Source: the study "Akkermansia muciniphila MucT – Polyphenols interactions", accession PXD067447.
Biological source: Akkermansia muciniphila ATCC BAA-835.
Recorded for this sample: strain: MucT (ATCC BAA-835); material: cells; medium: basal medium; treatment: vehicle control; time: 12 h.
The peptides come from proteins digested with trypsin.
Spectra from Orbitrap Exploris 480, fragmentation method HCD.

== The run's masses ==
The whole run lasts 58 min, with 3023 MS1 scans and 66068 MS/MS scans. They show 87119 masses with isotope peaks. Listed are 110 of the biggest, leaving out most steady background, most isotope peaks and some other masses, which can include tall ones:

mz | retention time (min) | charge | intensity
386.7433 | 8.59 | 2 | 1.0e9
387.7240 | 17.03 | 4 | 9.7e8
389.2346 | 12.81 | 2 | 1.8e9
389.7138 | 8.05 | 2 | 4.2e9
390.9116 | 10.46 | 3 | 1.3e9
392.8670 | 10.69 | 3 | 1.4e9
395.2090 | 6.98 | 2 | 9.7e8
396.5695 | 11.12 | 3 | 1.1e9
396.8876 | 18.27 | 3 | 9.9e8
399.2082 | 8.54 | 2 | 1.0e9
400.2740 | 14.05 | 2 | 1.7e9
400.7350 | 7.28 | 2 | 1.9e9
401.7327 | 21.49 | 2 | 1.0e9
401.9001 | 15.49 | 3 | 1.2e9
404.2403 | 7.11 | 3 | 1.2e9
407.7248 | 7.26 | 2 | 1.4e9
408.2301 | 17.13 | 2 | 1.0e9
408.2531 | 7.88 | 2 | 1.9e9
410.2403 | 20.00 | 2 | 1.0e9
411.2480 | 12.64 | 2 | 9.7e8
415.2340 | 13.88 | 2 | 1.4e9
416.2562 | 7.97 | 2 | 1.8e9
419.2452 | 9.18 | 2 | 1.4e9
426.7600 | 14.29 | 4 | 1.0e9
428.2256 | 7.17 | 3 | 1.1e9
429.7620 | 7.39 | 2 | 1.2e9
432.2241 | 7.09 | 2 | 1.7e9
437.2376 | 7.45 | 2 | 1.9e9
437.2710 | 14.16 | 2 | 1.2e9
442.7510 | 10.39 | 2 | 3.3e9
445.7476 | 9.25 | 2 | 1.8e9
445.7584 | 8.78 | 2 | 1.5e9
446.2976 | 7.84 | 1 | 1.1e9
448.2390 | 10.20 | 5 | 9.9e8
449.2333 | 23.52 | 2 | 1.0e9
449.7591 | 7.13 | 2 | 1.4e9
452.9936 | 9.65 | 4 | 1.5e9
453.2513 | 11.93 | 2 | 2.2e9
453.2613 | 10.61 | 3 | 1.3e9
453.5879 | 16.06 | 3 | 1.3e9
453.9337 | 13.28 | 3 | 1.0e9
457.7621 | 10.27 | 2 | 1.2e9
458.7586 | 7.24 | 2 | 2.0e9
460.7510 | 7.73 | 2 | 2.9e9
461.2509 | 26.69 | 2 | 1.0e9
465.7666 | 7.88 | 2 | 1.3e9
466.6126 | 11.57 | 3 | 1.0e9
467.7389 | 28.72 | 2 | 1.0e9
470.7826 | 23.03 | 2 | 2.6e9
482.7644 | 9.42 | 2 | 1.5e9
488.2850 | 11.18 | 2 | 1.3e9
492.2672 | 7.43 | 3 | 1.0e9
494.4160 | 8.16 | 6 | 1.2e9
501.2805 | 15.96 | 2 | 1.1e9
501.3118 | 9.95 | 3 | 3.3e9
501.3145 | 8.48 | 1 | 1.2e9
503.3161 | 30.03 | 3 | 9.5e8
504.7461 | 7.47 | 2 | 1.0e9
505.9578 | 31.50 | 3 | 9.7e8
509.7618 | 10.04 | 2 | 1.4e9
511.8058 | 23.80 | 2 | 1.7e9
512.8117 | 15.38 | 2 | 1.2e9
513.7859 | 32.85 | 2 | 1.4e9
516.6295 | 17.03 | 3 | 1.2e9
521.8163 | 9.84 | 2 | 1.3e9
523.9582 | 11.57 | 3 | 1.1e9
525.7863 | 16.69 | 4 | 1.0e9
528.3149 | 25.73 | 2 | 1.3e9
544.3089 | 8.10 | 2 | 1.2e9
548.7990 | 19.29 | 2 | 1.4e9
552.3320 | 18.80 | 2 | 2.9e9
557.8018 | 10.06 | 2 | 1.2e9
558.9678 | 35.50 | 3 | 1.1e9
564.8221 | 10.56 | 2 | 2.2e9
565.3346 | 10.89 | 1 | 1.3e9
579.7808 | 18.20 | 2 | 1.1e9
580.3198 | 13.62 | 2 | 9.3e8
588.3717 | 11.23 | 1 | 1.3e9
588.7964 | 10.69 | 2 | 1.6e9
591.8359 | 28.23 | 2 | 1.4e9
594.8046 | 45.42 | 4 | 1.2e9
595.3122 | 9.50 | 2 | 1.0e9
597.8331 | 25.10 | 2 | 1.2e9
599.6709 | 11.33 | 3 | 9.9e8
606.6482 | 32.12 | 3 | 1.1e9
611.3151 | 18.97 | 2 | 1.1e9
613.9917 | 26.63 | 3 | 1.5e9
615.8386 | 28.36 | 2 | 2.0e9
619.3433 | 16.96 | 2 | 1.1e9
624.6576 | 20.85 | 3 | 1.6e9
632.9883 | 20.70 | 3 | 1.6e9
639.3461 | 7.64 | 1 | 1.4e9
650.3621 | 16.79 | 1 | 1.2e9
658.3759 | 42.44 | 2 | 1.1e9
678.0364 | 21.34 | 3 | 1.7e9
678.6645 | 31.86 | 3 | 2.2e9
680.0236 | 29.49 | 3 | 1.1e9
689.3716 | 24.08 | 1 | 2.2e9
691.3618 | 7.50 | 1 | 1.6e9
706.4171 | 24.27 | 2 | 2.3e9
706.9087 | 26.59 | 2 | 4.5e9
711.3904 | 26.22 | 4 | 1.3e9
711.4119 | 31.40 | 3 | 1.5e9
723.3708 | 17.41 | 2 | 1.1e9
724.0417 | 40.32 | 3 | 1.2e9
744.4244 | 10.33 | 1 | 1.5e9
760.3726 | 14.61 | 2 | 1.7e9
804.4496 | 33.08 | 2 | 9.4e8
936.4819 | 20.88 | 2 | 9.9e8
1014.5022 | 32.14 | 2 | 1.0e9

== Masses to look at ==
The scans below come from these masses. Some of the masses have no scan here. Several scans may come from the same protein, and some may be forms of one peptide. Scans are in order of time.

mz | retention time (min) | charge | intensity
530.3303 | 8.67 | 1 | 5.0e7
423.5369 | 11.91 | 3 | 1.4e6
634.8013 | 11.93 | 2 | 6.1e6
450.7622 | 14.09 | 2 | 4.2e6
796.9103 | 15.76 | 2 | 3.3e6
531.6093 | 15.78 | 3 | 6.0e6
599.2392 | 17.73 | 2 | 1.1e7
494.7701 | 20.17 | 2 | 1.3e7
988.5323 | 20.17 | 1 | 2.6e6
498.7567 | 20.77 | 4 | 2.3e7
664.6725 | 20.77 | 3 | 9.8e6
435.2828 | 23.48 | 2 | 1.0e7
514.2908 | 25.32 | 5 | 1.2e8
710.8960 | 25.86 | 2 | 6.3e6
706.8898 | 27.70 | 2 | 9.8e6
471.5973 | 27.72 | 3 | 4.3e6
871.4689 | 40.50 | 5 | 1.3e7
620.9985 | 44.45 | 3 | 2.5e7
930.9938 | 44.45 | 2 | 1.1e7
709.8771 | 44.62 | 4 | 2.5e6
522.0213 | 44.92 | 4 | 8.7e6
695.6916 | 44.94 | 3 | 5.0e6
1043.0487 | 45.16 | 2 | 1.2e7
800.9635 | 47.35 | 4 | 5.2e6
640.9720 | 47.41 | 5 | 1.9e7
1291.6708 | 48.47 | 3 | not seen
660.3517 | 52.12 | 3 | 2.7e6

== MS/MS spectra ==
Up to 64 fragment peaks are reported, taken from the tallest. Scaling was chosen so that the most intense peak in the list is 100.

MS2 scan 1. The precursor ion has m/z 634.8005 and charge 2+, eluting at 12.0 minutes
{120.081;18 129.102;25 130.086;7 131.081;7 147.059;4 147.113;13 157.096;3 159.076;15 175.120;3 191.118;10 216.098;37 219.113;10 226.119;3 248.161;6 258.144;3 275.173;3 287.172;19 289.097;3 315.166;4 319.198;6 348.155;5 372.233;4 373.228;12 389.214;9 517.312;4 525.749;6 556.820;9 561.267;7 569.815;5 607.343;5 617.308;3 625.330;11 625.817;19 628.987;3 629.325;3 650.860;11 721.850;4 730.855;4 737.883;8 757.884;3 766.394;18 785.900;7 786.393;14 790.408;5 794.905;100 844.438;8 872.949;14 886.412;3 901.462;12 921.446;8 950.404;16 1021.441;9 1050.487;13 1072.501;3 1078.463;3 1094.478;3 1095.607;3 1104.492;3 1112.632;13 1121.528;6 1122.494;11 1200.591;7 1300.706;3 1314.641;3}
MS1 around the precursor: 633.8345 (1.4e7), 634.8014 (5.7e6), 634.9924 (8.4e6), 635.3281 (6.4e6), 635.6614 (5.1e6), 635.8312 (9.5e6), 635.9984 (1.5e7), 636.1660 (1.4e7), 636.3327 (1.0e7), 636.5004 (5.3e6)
Matched peaks: y1 +K 147.113, y2 +T 248.161, y3 +A 319.198, y7 790.408, y8 +M 921.446, y9 +E 1050.487, y9++ 525.749, y10 +A 1121.528, y10++ 561.267, b2 +FA 219.113, b3 +E 348.155, b8 950.404, b9 +A 1021.441, b10 +T 1122.494, y1-H2O 129.102, y1-NH3 130.086, a2 191.118, Imm-F 120.081
Assignment: FAEMAREDATK (0.99)
Protein: Carboxyl-terminal protease (Amuc_1631, B2UM07)

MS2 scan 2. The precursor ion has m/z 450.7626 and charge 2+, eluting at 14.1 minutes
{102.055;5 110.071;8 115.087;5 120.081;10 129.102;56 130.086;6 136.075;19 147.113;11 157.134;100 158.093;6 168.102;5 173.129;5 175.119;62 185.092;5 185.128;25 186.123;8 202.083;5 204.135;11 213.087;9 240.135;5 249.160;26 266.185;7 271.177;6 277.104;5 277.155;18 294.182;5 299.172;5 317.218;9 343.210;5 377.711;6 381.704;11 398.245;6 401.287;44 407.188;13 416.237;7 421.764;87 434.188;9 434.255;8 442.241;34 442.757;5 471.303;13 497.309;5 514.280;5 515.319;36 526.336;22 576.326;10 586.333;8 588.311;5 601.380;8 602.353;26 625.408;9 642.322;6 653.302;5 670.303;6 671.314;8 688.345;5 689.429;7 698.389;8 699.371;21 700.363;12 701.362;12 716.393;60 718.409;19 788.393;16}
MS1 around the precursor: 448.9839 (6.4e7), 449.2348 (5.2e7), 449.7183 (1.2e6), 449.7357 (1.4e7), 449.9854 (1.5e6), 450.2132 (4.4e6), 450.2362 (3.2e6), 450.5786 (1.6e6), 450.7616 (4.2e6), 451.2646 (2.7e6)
Matched peaks: y1 +K 147.113, y2 +G 204.135, y3 +L 317.218, y5 +PT 515.319, y6 +S 602.353, y7 +N 716.393, b2 +AL 185.128, b3 +N 299.172, y1-H2O 129.102, y1-NH3 130.086, y2-H2O 186.123, y5-H2O 497.309, y5-H2O++ 249.160, y7-H2O 698.389, y7-NH3 699.371, a2 157.134, a3 271.177
Assignment: ALNSPTLGK (0.99)
Protein: Adenine DNA glycosylase (Amuc_1972, B2UNR9)

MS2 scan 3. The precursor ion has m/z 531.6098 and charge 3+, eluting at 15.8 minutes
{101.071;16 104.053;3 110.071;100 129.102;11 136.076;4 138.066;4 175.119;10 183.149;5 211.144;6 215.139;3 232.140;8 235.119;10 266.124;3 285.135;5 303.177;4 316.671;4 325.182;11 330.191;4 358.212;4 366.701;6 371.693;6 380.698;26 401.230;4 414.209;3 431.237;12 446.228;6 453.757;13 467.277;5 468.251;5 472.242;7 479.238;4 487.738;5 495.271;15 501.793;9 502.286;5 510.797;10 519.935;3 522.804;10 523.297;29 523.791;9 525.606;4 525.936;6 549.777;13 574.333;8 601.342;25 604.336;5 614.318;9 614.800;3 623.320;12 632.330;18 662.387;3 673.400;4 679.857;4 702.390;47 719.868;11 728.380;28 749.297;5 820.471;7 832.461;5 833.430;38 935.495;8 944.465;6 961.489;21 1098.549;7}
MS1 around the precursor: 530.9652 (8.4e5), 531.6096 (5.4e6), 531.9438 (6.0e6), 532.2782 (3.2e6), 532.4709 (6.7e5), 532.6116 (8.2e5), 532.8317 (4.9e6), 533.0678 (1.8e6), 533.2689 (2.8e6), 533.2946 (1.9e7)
Matched peaks: y1 +R 175.119, y2 +Q 303.177, y3 +Q 431.237, y5 +AV 601.342, y6 +T 702.390, y7 +M 833.430, y8 +Q 961.489, y9 +H 1098.549, y9++ 549.777, y11++ +LF 679.857, y12++ +P 728.380, b2 +HP 235.119, b4 +LF 495.271, b5 +H 632.330, b5++ 316.671, b6++ +Q 380.698, y3-NH3 414.209, y8-NH3 944.465, y8-H2O++ 472.242, y10-NH3++ 614.800, y12-NH3++ 719.868, b3-H2O 330.191, b5-H2O 614.318, b6-H2O++ 371.693, b8-H2O++ 487.738, a4 467.277, a5 604.336, prec-H2O+++ 525.606, prec-NH3+++ 525.936, PL-CO internal 183.149, PL internal 211.144, HQ internal 266.124, FH internal 285.135, PLF internal 358.212, Imm-Q 101.071, Imm-M 104.053, Imm-H 110.071
Assignment: HPLFHQMTAVQQR (0.99)
Protein: Glycosyl transferase family 2 (Amuc_0757, B2UQ58)

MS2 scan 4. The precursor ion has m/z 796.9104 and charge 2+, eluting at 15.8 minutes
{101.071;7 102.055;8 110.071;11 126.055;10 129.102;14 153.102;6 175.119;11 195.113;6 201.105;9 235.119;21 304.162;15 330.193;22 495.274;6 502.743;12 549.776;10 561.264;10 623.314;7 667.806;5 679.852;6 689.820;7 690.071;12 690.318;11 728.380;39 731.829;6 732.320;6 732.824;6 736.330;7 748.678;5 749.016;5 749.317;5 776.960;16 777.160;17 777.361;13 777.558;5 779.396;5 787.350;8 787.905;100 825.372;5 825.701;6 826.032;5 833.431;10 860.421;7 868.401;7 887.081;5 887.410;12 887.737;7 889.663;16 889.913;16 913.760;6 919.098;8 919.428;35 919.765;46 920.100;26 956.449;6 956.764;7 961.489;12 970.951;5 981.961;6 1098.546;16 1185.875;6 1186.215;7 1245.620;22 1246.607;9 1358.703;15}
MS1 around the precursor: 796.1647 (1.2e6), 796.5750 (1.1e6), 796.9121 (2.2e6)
Same neutral mass as scan 3, at another charge and at about the same time. Shared peaks include that scan's b4, y1, y7, y8, y9, y9++, y11++ and y12++.
Matched peaks: y1 +R 175.119, y7 833.431, y8 +Q 961.489, y9 +H 1098.546, y9++ 549.776, y10 +F 1245.620, y10++ 623.314, y11 +L 1358.703, y11++ 679.852, y12++ +P 728.380, b2 +HP 235.119, b4 +LF 495.274, b3-H2O 330.193, prec-H2O++ 787.905, Imm-Q 101.071, Imm-H 110.071
Assignment: HPLFHQMTAVQQR (0.99)
Protein: Glycosyl transferase family 2 (Amuc_0757, B2UQ58)

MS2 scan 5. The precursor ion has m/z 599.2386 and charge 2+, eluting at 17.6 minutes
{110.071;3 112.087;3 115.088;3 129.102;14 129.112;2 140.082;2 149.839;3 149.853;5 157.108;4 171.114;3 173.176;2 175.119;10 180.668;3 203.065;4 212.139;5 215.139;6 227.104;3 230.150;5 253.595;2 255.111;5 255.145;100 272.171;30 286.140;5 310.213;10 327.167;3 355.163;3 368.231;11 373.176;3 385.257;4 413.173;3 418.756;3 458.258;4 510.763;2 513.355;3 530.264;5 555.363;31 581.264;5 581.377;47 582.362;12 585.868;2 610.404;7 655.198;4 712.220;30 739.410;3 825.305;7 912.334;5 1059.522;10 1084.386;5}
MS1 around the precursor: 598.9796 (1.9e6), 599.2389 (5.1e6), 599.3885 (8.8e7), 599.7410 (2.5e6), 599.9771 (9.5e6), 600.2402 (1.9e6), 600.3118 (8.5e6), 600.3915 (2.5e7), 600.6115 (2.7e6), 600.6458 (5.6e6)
Matched peaks: no ion series assigned
Assignment: unknown

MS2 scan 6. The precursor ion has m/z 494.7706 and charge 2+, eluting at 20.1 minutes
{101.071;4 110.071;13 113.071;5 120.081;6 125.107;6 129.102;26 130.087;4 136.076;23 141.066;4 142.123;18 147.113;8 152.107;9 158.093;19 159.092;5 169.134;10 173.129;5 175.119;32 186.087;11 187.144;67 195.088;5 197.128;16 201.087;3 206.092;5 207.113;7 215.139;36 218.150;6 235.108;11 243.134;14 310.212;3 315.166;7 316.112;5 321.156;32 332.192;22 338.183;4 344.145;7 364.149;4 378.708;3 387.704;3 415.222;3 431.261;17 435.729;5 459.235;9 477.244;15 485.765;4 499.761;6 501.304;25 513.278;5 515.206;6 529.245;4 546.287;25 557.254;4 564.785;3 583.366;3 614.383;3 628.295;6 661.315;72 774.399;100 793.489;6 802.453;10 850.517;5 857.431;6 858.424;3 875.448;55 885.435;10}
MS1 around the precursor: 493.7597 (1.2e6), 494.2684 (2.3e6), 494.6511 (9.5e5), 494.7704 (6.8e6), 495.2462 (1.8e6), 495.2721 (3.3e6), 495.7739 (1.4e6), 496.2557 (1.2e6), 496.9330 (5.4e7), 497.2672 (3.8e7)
Matched peaks: y1 +K 147.113, y2 +A 218.150, y3 +N 332.192, y4 +V 431.261, y5 +D 546.287, y6 +D 661.315, y7 +L 774.399, y7++ 387.704, y8 +T 875.448, b2 +LT 215.139, y1-H2O 129.102, y1-NH3 130.087, y3-NH3 315.166, y8-H2O 857.431, y8-NH3 858.424, b2-H2O 197.128, b3-H2O 310.212, a2 187.144, prec-H2O++ 485.765, NA-CO internal 158.093, NA internal 186.087, LDD internal 344.145
Assignment: LTLDDVNAK (0.99)
Protein: Carboxyl-terminal protease (Amuc_1631, B2UM07)

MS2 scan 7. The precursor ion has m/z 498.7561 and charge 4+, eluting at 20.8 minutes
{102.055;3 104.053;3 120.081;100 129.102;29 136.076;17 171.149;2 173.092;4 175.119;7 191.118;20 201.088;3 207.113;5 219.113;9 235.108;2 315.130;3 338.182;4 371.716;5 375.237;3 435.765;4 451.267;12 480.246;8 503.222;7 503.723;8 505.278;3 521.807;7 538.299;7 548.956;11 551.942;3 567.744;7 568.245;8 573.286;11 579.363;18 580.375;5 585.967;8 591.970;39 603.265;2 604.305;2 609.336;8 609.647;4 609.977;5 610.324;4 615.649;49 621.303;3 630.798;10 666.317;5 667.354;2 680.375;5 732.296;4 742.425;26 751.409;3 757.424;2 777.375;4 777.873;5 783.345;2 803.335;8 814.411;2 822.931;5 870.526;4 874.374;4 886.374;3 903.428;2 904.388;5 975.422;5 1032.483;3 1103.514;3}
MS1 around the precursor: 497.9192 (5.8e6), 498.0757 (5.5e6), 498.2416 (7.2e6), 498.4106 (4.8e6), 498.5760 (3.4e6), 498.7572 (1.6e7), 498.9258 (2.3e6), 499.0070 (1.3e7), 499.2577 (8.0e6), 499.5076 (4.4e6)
Matched peaks: y1 +R 175.119, y2 +Y 338.182, y3 +I 451.267, y4 +K 579.363, y5 +Y 742.425, y5++ 371.716, y6 +K 870.526, y6++ 435.765, y8++ +AT 521.807, y12+++ 505.278, y13++ +M 822.931, y13+++ 548.956, y14+++ +E 591.970, y15+++ +A 615.649, b2 +FA 219.113, y13-NH3++ 814.411, a2 191.118, AT internal 173.092, AE internal 201.088, Imm-E 102.055, Imm-M 104.053, Imm-F 120.081, Imm-Y 136.076
Assignment: FAEMAREDATKYKIYR (0.99)
Protein: Carboxyl-terminal protease (Amuc_1631, B2UM07)

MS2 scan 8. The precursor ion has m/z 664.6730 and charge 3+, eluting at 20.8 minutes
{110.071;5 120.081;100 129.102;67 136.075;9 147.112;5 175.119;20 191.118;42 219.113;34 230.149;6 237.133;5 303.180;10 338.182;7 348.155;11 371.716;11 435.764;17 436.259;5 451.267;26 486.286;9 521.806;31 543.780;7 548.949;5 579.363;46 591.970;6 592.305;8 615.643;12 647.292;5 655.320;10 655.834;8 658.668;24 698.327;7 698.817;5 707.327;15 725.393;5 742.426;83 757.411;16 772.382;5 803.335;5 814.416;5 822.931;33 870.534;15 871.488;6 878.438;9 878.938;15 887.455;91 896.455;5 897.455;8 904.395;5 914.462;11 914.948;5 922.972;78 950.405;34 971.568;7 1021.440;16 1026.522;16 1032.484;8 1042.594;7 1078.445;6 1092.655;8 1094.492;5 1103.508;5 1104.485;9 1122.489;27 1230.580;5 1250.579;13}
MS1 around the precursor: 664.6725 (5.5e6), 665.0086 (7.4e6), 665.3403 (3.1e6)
The same neutral mass as scan 7, in a different charge state and at about the same time. Recurring here: scan 7's y3, y4, y5, y5++, y6++, y8++, y13++ and y14+++.
Matched peaks: y1 +R 175.119, y2 +Y 338.182, y3 +I 451.267, y4 +K 579.363, y5 +Y 742.426, y5++ 371.716, y6++ +K 435.764, y7 +T 971.568, y7++ 486.286, y8++ +A 521.806, y12++ 757.411, y13++ +M 822.931, y14++ +E 887.455, y14+++ 591.970, y15++ +A 922.972, b2 +FA 219.113, b3 +E 348.155, b8 950.405, b9 +A 1021.440, b10 +T 1122.489, b11 +K 1250.579, b12++ +Y 707.327, y5-NH3 725.393, y13-NH3++ 814.416, y14-NH3++ 878.938, y15-NH3++ 914.462, b10-H2O 1104.485, b12-H2O++ 698.327, b12-NH3++ 698.817, a2 191.118, a10 1094.492, prec-H2O+++ 658.668, TK internal 230.149, Imm-F 120.081, Imm-Y 136.075, y14+++ 13C 592.305
Assignment: FAEMAREDATKYKIYR (0.99)
Protein: Carboxyl-terminal protease (Amuc_1631, B2UM07)

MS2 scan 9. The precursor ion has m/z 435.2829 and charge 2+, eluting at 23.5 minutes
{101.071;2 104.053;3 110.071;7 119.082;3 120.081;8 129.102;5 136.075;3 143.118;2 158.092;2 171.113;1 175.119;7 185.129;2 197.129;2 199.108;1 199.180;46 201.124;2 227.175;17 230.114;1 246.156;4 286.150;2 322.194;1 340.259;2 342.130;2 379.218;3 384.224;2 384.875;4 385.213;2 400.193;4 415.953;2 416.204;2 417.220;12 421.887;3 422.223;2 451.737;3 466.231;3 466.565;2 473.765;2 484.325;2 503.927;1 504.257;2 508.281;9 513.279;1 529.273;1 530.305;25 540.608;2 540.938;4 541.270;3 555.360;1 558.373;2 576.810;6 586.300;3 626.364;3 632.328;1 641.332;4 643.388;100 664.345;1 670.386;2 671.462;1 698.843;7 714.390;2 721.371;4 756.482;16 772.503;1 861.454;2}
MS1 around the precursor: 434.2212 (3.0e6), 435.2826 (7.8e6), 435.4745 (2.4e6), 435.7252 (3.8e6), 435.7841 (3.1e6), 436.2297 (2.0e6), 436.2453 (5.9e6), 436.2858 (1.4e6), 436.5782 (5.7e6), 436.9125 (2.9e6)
Matched peaks: y1 +R 175.119, y3 +NQ 417.220, y4 +L 530.305, y5 +L 643.388, y5++ 322.194, b2 +II 227.175, b3 +L 340.259, y1-NH3 158.092, y2-NH3 286.150, y3-NH3 400.193, y4-NH3 513.279, y5-NH3 626.364, a2 199.180, Imm-Q 101.071
Assignment: IILLNQR (0.99)
Protein: Glycosyl transferase family 2 (Amuc_0757, B2UQ58)

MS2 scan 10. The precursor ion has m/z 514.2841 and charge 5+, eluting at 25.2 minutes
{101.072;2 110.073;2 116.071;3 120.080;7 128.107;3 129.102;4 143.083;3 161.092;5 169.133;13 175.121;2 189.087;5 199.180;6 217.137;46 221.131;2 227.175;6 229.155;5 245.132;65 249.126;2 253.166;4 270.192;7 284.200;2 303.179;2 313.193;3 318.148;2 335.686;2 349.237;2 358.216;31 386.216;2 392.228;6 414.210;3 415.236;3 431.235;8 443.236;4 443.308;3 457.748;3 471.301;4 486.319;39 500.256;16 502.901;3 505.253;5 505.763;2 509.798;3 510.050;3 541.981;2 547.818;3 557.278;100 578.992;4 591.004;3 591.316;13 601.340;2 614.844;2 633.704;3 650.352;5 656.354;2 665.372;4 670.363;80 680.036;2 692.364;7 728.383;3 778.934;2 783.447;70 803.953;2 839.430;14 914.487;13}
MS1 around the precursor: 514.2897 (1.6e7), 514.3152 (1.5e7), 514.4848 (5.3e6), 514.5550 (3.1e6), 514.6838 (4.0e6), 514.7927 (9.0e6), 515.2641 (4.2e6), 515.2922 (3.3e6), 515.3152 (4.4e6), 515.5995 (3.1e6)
Compared with scan 3, the neutral mass is about 974.58 Da heavier. Recurring here: scan 3's y1, y2, y3, y5 and y12++. Moved by the same mass, divided by the ion's charge: scan 3's b5++ to 803.953 (b13++ here).
Matched peaks: y1 +R 175.121, y2 +Q 303.179, y3 +Q 431.235, y5 +AV 601.340, y12++ 728.383, b2 +IR 270.192, b13++ 803.953, b14+++ +Q 578.992, b16+++ +MT 656.354, b17+++ +A 680.036, y3-NH3 414.210, b2-NH3 253.166, b3-H2O 349.237, b7-H2O++ 415.236, b9-H2O++ 547.818, Imm-Q 101.072, Imm-H 110.073, Imm-F 120.080
Assignment: IRPFFVSKHPLFHQMTAVQQR (0.90)
Protein: Glycosyl transferase family 2 (Amuc_0757, B2UQ58)

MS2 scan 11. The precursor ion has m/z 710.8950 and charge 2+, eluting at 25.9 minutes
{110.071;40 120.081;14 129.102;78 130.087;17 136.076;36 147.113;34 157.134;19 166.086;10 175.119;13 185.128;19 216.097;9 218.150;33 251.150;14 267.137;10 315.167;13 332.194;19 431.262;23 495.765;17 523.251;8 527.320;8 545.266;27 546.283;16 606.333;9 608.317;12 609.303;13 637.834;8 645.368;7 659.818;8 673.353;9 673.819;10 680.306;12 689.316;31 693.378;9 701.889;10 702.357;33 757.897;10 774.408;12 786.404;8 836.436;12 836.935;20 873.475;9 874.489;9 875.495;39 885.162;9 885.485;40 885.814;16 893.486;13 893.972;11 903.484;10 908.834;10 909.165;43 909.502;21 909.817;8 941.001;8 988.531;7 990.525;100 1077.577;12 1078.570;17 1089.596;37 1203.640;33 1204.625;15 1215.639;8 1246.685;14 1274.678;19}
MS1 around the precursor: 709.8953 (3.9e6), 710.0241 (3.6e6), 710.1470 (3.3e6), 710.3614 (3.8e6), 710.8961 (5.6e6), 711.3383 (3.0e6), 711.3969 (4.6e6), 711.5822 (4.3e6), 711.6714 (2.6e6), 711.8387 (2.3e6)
Against scan 6, this peptide measures about 432.25 Da heavier. Shared peaks include scan 6's y1, y2, y3, y4, y5 and y7.
Matched peaks: y1 +K 147.113, y2 +A 218.150, y3 +N 332.194, y4 +V 431.262, y5 +D 546.283, y7 +LD 774.408, y9 +LT 988.531, b7 875.495, b8 +D 990.525, b8++ 495.765, b9 +V 1089.596, b10 +N 1203.640, b11 +A 1274.678, b11++ 637.834, y1-H2O 129.102, y1-NH3 130.087, y3-NH3 315.167, a11 1246.685, prec-H2O++ 701.889, Imm-Y 136.076
Assignment: IYRLTLDDVNAK (0.99)
Protein: Carboxyl-terminal protease (Amuc_1631, B2UM07)

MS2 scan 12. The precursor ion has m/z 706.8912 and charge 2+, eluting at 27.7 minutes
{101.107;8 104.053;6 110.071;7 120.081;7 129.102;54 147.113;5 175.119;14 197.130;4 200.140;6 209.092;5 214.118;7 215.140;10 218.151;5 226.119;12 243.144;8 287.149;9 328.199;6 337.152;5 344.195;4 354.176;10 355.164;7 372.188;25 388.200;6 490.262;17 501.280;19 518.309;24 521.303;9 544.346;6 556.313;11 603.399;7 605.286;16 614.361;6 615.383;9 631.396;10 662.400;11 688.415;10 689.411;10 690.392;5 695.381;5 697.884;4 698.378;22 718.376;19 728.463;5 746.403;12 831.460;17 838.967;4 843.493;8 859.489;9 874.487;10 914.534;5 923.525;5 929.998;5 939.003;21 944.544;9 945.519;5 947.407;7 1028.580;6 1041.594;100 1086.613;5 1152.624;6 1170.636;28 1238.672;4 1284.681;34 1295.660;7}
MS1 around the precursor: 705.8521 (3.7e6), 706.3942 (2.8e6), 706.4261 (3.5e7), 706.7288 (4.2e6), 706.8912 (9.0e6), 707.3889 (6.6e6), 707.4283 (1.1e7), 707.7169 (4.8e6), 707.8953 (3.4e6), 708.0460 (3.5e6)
Matched peaks: y1 +R 175.119, y4 +VTD 490.262, y5 +D 605.286, y6 +L 718.376, y7 +L 831.460, y8 +L 944.544, y9 +P 1041.594, y9++ 521.303, y10 +E 1170.636, y11 +N 1284.681, b2 +KN 243.144, b3 +E 372.188, b8 923.525, b11 +VTD 1238.672, y10-H2O 1152.624, b2-NH3 226.119, b3-H2O 354.176, b3-NH3 355.164, a1 101.107, a3 344.195, prec-H2O++ 697.884, prec-NH3++ 698.378
Assignment: KNEPLLLDVTDR (0.99)
Protein: Zinc metalloprotease (Amuc_1558, B2ULJ2)
Probable second peptide in the scan: ELGTHKPLNVNADLAAAALAK (3+, m/z 706.40): y1 147.113, y2 218.151, y6 544.346, y7 615.383, y8 728.463, y9 843.493, y10 914.534, y11 1028.580

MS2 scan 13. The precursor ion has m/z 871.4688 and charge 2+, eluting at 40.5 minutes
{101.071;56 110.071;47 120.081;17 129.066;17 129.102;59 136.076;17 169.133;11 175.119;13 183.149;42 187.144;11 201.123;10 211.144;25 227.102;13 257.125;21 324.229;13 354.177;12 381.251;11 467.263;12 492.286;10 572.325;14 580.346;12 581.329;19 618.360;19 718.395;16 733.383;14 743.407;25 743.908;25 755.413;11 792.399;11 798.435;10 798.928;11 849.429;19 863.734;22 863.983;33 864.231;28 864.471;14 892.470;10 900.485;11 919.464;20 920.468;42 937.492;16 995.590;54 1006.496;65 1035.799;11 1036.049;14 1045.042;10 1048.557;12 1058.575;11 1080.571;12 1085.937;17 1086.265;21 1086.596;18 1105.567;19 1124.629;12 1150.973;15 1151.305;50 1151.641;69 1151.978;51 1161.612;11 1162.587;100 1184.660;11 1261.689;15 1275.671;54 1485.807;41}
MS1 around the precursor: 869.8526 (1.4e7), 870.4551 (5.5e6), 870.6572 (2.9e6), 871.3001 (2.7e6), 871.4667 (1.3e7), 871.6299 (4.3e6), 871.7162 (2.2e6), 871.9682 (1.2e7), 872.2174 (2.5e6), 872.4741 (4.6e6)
Matched peaks: y1 +R 175.119, y6 618.360, y7 +D 733.383, y8 +W 919.464, y9 +S 1006.496, y10 +V 1105.567, y11 +G 1162.587, y12 +L 1275.671, y14 +PI 1485.807, y14++ 743.407, b2 +GA 129.066, b3 +Q 257.125, b4 +P 354.177, b5 +I 467.263, b6 +L 580.346, y15-H2O++ 798.435, y15-NH3++ 798.928, a2 101.071, PIL internal 324.229, PILG internal 381.251, y14++ 13C 743.908
Assignment: GAQPILGVSWDLSSVGR (0.99)
Protein: Zinc metalloprotease (Amuc_1558, B2ULJ2)

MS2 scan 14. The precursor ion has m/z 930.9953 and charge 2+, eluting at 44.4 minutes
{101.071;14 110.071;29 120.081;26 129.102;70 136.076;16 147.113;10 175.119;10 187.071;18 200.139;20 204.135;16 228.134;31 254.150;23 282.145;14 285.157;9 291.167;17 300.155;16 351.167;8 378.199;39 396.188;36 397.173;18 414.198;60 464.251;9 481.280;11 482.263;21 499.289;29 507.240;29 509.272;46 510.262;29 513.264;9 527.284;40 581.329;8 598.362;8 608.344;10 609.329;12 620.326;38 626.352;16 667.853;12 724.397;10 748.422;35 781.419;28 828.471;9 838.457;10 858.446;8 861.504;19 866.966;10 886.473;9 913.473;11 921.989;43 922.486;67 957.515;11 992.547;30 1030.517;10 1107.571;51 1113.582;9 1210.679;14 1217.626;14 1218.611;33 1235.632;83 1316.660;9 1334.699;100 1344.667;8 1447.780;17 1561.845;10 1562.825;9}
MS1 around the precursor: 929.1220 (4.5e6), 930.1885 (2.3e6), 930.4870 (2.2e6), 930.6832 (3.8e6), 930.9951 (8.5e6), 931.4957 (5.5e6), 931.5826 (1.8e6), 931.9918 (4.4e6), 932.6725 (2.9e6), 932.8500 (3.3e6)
Matched peaks: y1 +K 147.113, y2 +G 204.135, y3 +S 291.167, y4 +S 378.199, y5 +E 507.240, y6 +L 620.326, y7 +K 748.422, y8 +L 861.504, y9 +M 992.547, y10 +D 1107.571, y11 +Q 1235.632, y12 +V 1334.699, y12++ 667.853, y13 +I 1447.780, y13++ 724.397, y14++ +N 781.419, b2 +EG 187.071, b3 +I 300.155, b4 +N 414.198, b5 +I 527.284, b6 +V 626.352, y1-H2O 129.102, y11-H2O 1217.626, y11-NH3 1218.611, b3-H2O 282.145, b4-H2O 396.188, b4-NH3 397.173, b5-H2O 509.272, b6-H2O 608.344, b6-NH3 609.329, a5 499.289, prec-H2O++ 921.989, prec-NH3++ 922.486, IN-CO internal 200.139, IN internal 228.134, GIN internal 285.157, Imm-Q 101.071
Assignment: EGINIVQDMLKLESSGK (0.99)
Protein: Carboxyl-terminal protease (Amuc_1631, B2UM07)

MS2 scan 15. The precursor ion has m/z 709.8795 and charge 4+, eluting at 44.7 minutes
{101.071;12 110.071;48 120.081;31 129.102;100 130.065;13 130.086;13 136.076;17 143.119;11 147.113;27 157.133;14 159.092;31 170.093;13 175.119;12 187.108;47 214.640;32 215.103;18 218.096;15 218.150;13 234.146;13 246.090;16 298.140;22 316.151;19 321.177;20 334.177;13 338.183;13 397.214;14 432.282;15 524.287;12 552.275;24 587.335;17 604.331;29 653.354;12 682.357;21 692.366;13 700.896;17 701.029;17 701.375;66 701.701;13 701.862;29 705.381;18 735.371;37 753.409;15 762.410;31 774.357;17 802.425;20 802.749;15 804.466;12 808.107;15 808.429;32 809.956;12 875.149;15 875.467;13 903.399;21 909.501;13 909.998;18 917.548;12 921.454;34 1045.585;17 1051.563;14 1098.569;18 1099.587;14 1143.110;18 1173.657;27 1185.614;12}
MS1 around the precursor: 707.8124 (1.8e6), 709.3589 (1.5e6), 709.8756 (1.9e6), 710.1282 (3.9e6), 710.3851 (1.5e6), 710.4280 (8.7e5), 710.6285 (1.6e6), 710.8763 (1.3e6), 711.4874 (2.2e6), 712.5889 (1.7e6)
Matched peaks: y1 +K 147.113, y2 +A 218.150, y4 +TL 432.282, y6 +GD 604.331, y7 +M 735.371, y8 +W 921.454, y13++ 753.409, y14++ +I 809.956, y16++ +AQ 909.501, y20++ 1143.110, y20+++ 762.410, b2 +DV 215.103, b3 +T 316.151, b5 +VH 552.275, b18++ 1051.563, b18+++ 701.375, y1-H2O 129.102, y1-NH3 130.086, b3-H2O 298.140, a2 187.108, TVH internal 338.183, Imm-Q 101.071, Imm-H 110.071, Imm-W 159.092, y16++ 13C 909.998
Assignment: DVTVHPSPWAQIKQSLKWMGDTLAK (0.99)
Protein: Zinc metalloprotease (Amuc_1558, B2ULJ2)

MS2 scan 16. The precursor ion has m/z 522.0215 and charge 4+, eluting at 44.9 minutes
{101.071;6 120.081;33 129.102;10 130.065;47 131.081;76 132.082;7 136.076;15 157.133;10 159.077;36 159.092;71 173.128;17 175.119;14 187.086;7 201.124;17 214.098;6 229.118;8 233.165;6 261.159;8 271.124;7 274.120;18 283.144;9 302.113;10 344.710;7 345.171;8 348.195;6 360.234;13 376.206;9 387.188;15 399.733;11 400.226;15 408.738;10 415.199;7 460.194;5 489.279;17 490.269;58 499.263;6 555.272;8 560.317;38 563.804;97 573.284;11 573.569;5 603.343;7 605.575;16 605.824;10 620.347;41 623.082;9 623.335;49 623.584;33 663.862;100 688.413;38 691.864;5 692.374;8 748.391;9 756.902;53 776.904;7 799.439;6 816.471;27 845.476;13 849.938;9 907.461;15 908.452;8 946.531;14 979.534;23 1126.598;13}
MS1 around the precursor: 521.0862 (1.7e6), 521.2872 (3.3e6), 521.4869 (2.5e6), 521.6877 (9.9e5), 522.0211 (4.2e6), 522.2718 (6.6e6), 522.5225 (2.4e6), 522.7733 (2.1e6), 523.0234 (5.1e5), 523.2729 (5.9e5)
Matched peaks: y1 +R 175.119, y3 +GK 360.234, y4 +E 489.279, y5 +A 560.317, y6 +K 688.413, y6++ 344.710, y7 +Q 816.471, y7++ 408.738, y8 +Y 979.534, y8++ 490.269, y9 +F 1126.598, y9++ 563.804, y9+++ 376.206, y10++ +L 620.347, y11++ +S 663.862, y12++ +W 756.902, y13++ +W 849.938, y14++ +D 907.461, b2 +SA 159.077, b4 +LD 387.188, y7-NH3 799.439, y7-H2O++ 399.733, y7-NH3++ 400.226, y12-NH3++ 748.391, a2 131.081, SL-CO internal 173.128, SL internal 201.124, LD internal 229.118, LF-CO internal 233.165, LF internal 261.159, WS internal 274.120, DW internal 302.113, SLF internal 348.195, LDW internal 415.199, WWSL internal 573.284, Imm-Q 101.071, Imm-F 120.081, Imm-Y 136.076, Imm-W 159.092
Assignment: SALDWWSLFYQKAEGKR (0.99)
Protein: Glycosyl transferase family 2 (Amuc_0757, B2UQ58)

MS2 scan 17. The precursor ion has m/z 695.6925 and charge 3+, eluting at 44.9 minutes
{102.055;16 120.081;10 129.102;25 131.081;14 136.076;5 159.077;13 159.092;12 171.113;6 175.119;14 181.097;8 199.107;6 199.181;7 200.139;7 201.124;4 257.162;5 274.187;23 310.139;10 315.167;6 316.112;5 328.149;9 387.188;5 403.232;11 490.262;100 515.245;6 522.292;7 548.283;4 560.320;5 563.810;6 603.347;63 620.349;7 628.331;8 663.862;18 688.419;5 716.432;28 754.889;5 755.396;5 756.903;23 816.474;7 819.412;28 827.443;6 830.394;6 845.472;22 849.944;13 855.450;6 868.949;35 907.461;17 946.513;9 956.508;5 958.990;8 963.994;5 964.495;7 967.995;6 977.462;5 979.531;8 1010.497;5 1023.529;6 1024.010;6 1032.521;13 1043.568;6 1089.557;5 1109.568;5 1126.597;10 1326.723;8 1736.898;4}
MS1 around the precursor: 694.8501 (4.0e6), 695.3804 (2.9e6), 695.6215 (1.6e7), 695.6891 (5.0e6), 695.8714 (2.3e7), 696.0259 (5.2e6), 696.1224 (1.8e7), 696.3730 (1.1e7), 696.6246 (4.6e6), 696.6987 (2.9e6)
Same neutral mass as scan 16, at another charge and at about the same time. The peaks in common include scan 16's y8++, y9, y9++, y10++, y11++, y12++, y13++ and y14++.
Matched peaks: y1 +R 175.119, y5 560.320, y6 +K 688.419, y7 +Q 816.474, y8 +Y 979.531, y8++ 490.262, y9 +F 1126.597, y9++ 563.810, y10++ +L 620.349, y11 +S 1326.723, y11++ 663.862, y12++ +W 756.903, y13++ +W 849.944, y14++ +D 907.461, y15++ +L 963.994, b2 +SA 159.077, b4 +LD 387.188, y9-NH3 1109.568, a2 131.081, SL internal 201.124, QK internal 257.162, Imm-E 102.055, Imm-F 120.081, Imm-Y 136.076, Imm-W 159.092, y15++ 13C 964.495
Assignment: SALDWWSLFYQKAEGKR (0.99)
Protein: Glycosyl transferase family 2 (Amuc_0757, B2UQ58)
Probable second peptide in the scan: AKDAELSDFIYRVEVPTELISEVR (4+, m/z 695.62): b2 200.139, y2 274.187, b3 315.167, y3 403.232, b5 515.245, y5 603.347, b6 628.331, y6 716.432, b8 830.394, y7 845.472, b9 977.462, y9 1043.568, b15 1736.898

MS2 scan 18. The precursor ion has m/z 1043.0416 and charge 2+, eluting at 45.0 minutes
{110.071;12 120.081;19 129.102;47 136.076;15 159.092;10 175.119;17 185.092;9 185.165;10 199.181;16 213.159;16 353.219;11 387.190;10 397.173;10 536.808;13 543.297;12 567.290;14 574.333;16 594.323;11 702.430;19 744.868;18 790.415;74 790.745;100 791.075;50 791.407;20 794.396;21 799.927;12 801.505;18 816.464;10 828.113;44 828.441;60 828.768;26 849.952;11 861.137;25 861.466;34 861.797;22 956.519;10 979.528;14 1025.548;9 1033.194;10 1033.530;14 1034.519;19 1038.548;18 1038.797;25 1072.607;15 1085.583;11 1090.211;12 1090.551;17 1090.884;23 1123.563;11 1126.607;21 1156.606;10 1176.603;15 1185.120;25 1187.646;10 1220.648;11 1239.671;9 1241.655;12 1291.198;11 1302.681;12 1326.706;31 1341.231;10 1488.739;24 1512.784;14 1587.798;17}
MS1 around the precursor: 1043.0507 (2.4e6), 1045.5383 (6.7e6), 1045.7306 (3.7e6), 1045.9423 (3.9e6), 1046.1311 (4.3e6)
The same neutral mass as scan 16, in a different charge state and at about the same time. The peaks in common include scan 16's b4, y1, y7, y8, y9 and y13++.
Matched peaks: y1 +R 175.119, y7 816.464, y8 +Y 979.528, y9 +F 1126.607, y10 +L 1239.671, y11 +S 1326.706, y12 +W 1512.784, y13++ +W 849.952, b4 387.190, y5-NH3 543.297, prec-NH3++ 1034.519, Imm-F 120.081, Imm-Y 136.076, Imm-W 159.092
Assignment: SALDWWSLFYQKAEGKR (0.90)
Protein: Glycosyl transferase family 2 (Amuc_0757, B2UQ58)

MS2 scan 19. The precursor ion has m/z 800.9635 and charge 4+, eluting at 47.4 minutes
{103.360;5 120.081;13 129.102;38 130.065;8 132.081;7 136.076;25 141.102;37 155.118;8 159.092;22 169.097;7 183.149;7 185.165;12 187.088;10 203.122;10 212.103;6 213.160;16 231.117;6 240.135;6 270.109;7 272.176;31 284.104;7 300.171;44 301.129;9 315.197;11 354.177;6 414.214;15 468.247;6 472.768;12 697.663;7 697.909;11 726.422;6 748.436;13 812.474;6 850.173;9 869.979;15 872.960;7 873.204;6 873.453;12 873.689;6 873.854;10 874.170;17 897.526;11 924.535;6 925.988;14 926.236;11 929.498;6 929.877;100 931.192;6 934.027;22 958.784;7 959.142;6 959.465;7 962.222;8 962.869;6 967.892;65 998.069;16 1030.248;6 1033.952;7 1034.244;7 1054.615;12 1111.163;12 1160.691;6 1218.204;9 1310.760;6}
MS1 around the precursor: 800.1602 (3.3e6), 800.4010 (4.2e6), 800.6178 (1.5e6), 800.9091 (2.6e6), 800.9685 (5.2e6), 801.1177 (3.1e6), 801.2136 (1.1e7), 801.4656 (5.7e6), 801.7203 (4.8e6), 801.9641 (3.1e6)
Matched peaks: y6++ 315.197, y9++ +VTD 472.768, y14++ 748.436, y16++ +NE 869.979, y17++ +K 934.027, y18++ +K 998.069, y19++ +L 1054.615, y20++ +L 1111.163, y21++ +V 1160.691, y22++ +D 1218.204, y22+++ 812.474, y23+++ +L 850.173, y24+++ +A 873.854, y25+++ +A 897.526, y26+++ +P 929.877, y26++++ 697.663, y27+++ +N 967.892, b2 +LW 300.171, b3 +N 414.214, a2 272.176, PA-CO internal 141.102, PA internal 169.097, VL-CO internal 185.165, NP internal 212.103, VL internal 213.160, PAA internal 240.135, WN internal 301.129, NPAA internal 354.177, PAALD internal 468.247, Imm-W 159.092, y26++++ 13C 697.909
Assignment: LWNPAALDVLLKKNEPLLLDVTDRAGVAR (0.99)
Protein: Zinc metalloprotease (Amuc_1558, B2ULJ2)

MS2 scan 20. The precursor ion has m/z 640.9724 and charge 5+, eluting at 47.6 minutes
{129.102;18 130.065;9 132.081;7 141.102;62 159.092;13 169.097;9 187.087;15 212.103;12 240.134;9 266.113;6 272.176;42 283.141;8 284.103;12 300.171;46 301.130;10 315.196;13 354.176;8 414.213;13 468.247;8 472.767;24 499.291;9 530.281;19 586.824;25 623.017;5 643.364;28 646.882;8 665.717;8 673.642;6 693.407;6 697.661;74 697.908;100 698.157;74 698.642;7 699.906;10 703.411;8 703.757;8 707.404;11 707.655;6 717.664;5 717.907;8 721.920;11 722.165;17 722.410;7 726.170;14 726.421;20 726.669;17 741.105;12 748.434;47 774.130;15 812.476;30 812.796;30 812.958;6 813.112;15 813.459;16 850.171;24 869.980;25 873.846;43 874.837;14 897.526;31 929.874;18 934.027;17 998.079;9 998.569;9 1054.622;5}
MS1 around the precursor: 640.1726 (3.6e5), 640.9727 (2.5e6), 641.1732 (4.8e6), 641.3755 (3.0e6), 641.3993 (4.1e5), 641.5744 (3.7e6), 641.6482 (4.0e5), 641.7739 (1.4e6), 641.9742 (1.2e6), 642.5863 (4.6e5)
The same neutral mass as scan 19, in a different charge state and at about the same time. Shared peaks include scan 19's y17++, y18++, y19++, y22+++, y23+++, y24+++, y25+++ and y26+++.
Matched peaks: y6++ 315.196, y9++ +VTD 472.767, y10++ +D 530.281, y11++ +L 586.824, y12++ +L 643.364, y13++ +L 699.906, y14++ +P 748.434, y14+++ 499.291, y15++ +E 812.958, y16++ +N 869.980, y17++ +K 934.027, y17+++ 623.017, y18++ +K 998.079, y18+++ 665.717, y19++ +L 1054.622, y19+++ 703.411, y20+++ +L 741.105, y21+++ +V 774.130, y22+++ +D 812.476, y23+++ +L 850.171, y24+++ +A 873.846, y25+++ +A 897.526, y26+++ +P 929.874, b2 +LW 300.171, b3 +N 414.213, a2 272.176, PA-CO internal 141.102, PA internal 169.097, NP internal 212.103, PAA internal 240.134, NPA internal 283.141, WN internal 301.130, NPAA internal 354.176, PAALD internal 468.247, Imm-W 159.092
Assignment: LWNPAALDVLLKKNEPLLLDVTDRAGVAR (0.99)
Protein: Zinc metalloprotease (Amuc_1558, B2ULJ2)

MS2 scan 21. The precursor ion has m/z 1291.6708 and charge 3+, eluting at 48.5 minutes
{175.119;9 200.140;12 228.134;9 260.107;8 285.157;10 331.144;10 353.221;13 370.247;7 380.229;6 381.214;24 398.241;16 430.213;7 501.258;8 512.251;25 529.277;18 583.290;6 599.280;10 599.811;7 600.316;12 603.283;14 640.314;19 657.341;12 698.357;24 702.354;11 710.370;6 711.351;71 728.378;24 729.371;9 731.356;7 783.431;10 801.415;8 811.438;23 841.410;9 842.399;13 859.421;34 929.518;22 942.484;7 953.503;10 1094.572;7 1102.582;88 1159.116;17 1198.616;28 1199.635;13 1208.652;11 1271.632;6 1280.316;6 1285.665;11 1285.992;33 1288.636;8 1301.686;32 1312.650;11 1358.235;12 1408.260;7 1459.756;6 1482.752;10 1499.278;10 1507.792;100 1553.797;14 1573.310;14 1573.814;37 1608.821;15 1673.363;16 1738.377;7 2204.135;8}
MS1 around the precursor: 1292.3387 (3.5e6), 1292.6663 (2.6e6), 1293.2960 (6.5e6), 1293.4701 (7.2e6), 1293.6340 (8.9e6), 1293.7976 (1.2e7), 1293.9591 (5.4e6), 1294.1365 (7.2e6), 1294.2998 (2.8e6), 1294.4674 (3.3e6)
Matched peaks: y1 +R 175.119, y6 603.283, y7 +V 702.354, y8 +V 801.415, y9 +K 929.518, y12 +PGD 1198.616, y12++ 599.811, y13 +N 1312.650, y15 +GL 1482.752, y16 +A 1553.797, y20++ 953.503, y23 +PNS 2204.135, y23++ 1102.582, y24++ +I 1159.116, y25++ +V 1208.652, y27++ +GE 1301.686, y28++ +I 1358.235, y31++ +PCV 1507.792, y32++ +M 1573.310, y33++ +A 1608.821, y35++ +MQ 1738.377, b2 +QV 228.134, b3 +G 285.157, b4 +L 398.241, b5 +M 529.277, b6 +Q 657.341, b7 +A 728.378, b8 +M 859.421, b12 1271.632, y25-H2O++ 1199.635, y31-NH3++ 1499.278, b4-H2O 380.229, b4-NH3 381.214, b5-NH3 512.251, b6-NH3 640.314, b7-H2O 710.370, b7-NH3 711.351, b8-H2O 841.410, b8-NH3 842.399, a2 200.140, a4 370.247, prec-H2O+++ 1285.665, prec-NH3+++ 1285.992, MQ internal 260.107, MQA internal 331.144, PAAL internal 353.221, GLMQ internal 430.213, y32++ 13C 1573.814
Assignment: QVGLMQAMPCVIGEVIPNSPAALAGLNPGDKVVGANGER (0.99)
Protein: Zinc metalloprotease (Amuc_1558, B2ULJ2)

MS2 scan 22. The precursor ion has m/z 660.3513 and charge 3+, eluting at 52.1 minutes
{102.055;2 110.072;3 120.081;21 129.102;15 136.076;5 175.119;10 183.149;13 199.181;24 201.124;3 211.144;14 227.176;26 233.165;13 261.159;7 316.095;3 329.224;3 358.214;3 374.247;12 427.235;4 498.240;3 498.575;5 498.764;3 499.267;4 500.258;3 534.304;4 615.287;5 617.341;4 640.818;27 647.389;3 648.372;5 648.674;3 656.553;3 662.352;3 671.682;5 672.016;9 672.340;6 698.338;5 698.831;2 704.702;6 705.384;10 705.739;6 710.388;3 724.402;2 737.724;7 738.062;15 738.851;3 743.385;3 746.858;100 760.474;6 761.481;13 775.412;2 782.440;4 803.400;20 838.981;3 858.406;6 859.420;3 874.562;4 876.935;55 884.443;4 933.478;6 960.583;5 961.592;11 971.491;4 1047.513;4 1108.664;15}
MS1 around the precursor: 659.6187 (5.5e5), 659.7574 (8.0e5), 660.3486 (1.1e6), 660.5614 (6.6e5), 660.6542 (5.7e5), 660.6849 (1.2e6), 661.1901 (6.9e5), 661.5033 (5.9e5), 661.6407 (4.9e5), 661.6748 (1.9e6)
Matched peaks: y1 +R 175.119, y9++ 640.818, y10++ +D 698.338, y11++ +P 746.858, y12++ +I 803.400, y13++ +F 876.935, y14++ +L 933.478, b2 +LL 227.176, b3 +F 374.247, y6-NH3 884.443, y7-NH3 1047.513, a2 199.181, IP-CO internal 183.149, IP internal 211.144, LF-CO internal 233.165, LF internal 261.159, PDC internal 316.095, FIP internal 358.214, Imm-F 120.081, Imm-Y 136.076
Assignment: LLFIPDCLYYYRLMR (0.99)
Protein: Glycosyl transferase family 2 (Amuc_0757, B2UQ58)

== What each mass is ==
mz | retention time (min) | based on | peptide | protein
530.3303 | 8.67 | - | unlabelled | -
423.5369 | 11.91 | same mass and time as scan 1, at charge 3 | FAEMAREDATK | Carboxyl-terminal protease (B2UM07)
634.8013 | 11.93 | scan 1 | FAEMAREDATK | Carboxyl-terminal protease (B2UM07)
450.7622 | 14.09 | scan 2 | ALNSPTLGK | Adenine DNA glycosylase (B2UNR9)
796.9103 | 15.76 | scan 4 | HPLFHQMTAVQQR | Glycosyl transferase family 2 (B2UQ58)
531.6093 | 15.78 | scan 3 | HPLFHQMTAVQQR | Glycosyl transferase family 2 (B2UQ58)
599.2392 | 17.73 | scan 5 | unlabelled | -
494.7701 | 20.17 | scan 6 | LTLDDVNAK | Carboxyl-terminal protease (B2UM07)
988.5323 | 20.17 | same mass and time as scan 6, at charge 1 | LTLDDVNAK | Carboxyl-terminal protease (B2UM07)
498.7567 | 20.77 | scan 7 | FAEMAREDATKYKIYR | Carboxyl-terminal protease (B2UM07)
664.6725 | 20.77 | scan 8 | FAEMAREDATKYKIYR | Carboxyl-terminal protease (B2UM07)
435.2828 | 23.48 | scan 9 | IILLNQR | Glycosyl transferase family 2 (B2UQ58)
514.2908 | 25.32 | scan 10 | IRPFFVSKHPLFHQMTAVQQR | Glycosyl transferase family 2 (B2UQ58)
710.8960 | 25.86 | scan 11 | IYRLTLDDVNAK | Carboxyl-terminal protease (B2UM07)
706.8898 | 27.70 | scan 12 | KNEPLLLDVTDR | Zinc metalloprotease (B2ULJ2)
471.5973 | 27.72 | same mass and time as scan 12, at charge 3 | KNEPLLLDVTDR | Zinc metalloprotease (B2ULJ2)
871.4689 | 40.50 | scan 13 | GAQPILGVSWDLSSVGR | Zinc metalloprotease (B2ULJ2)
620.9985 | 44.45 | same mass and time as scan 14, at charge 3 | EGINIVQDMLKLESSGK | Carboxyl-terminal protease (B2UM07)
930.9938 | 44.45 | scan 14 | EGINIVQDMLKLESSGK | Carboxyl-terminal protease (B2UM07)
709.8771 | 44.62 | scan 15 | DVTVHPSPWAQIKQSLKWMGDTLAK | Zinc metalloprotease (B2ULJ2)
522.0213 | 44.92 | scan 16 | SALDWWSLFYQKAEGKR | Glycosyl transferase family 2 (B2UQ58)
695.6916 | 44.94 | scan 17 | SALDWWSLFYQKAEGKR | Glycosyl transferase family 2 (B2UQ58)
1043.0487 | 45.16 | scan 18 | SALDWWSLFYQKAEGKR | Glycosyl transferase family 2 (B2UQ58)
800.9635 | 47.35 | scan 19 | LWNPAALDVLLKKNEPLLLDVTDRAGVAR | Zinc metalloprotease (B2ULJ2)
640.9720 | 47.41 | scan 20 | LWNPAALDVLLKKNEPLLLDVTDRAGVAR | Zinc metalloprotease (B2ULJ2)
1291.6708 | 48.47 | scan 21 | QVGLMQAMPCVIGEVIPNSPAALAGLNPGDKVVGANGER | Zinc metalloprotease (B2ULJ2)
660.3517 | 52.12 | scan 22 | LLFIPDCLYYYRLMR | Glycosyl transferase family 2 (B2UQ58)

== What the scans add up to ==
- Scans 1, 6, 7, 8, 11 and 14: 5 peptides of Carboxyl-terminal protease (Amuc_1631, B2UM07). These scans cover residues 667-691 and 732-748 of its 748 residues.
- Scans 3, 4, 9, 10, 16, 17, 18 and 22: 5 peptides of Glycosyl transferase family 2 (Amuc_0757, B2UQ58). These scans cover residues 60-66, 204-218 and 266-303 of its 384 residues.
- Scans 12, 13, 15, 19, 20 and 21: 5 peptides of Zinc metalloprotease (Amuc_1558, B2ULJ2). These scans cover residues 225-292 and 315-356 of its 481 residues.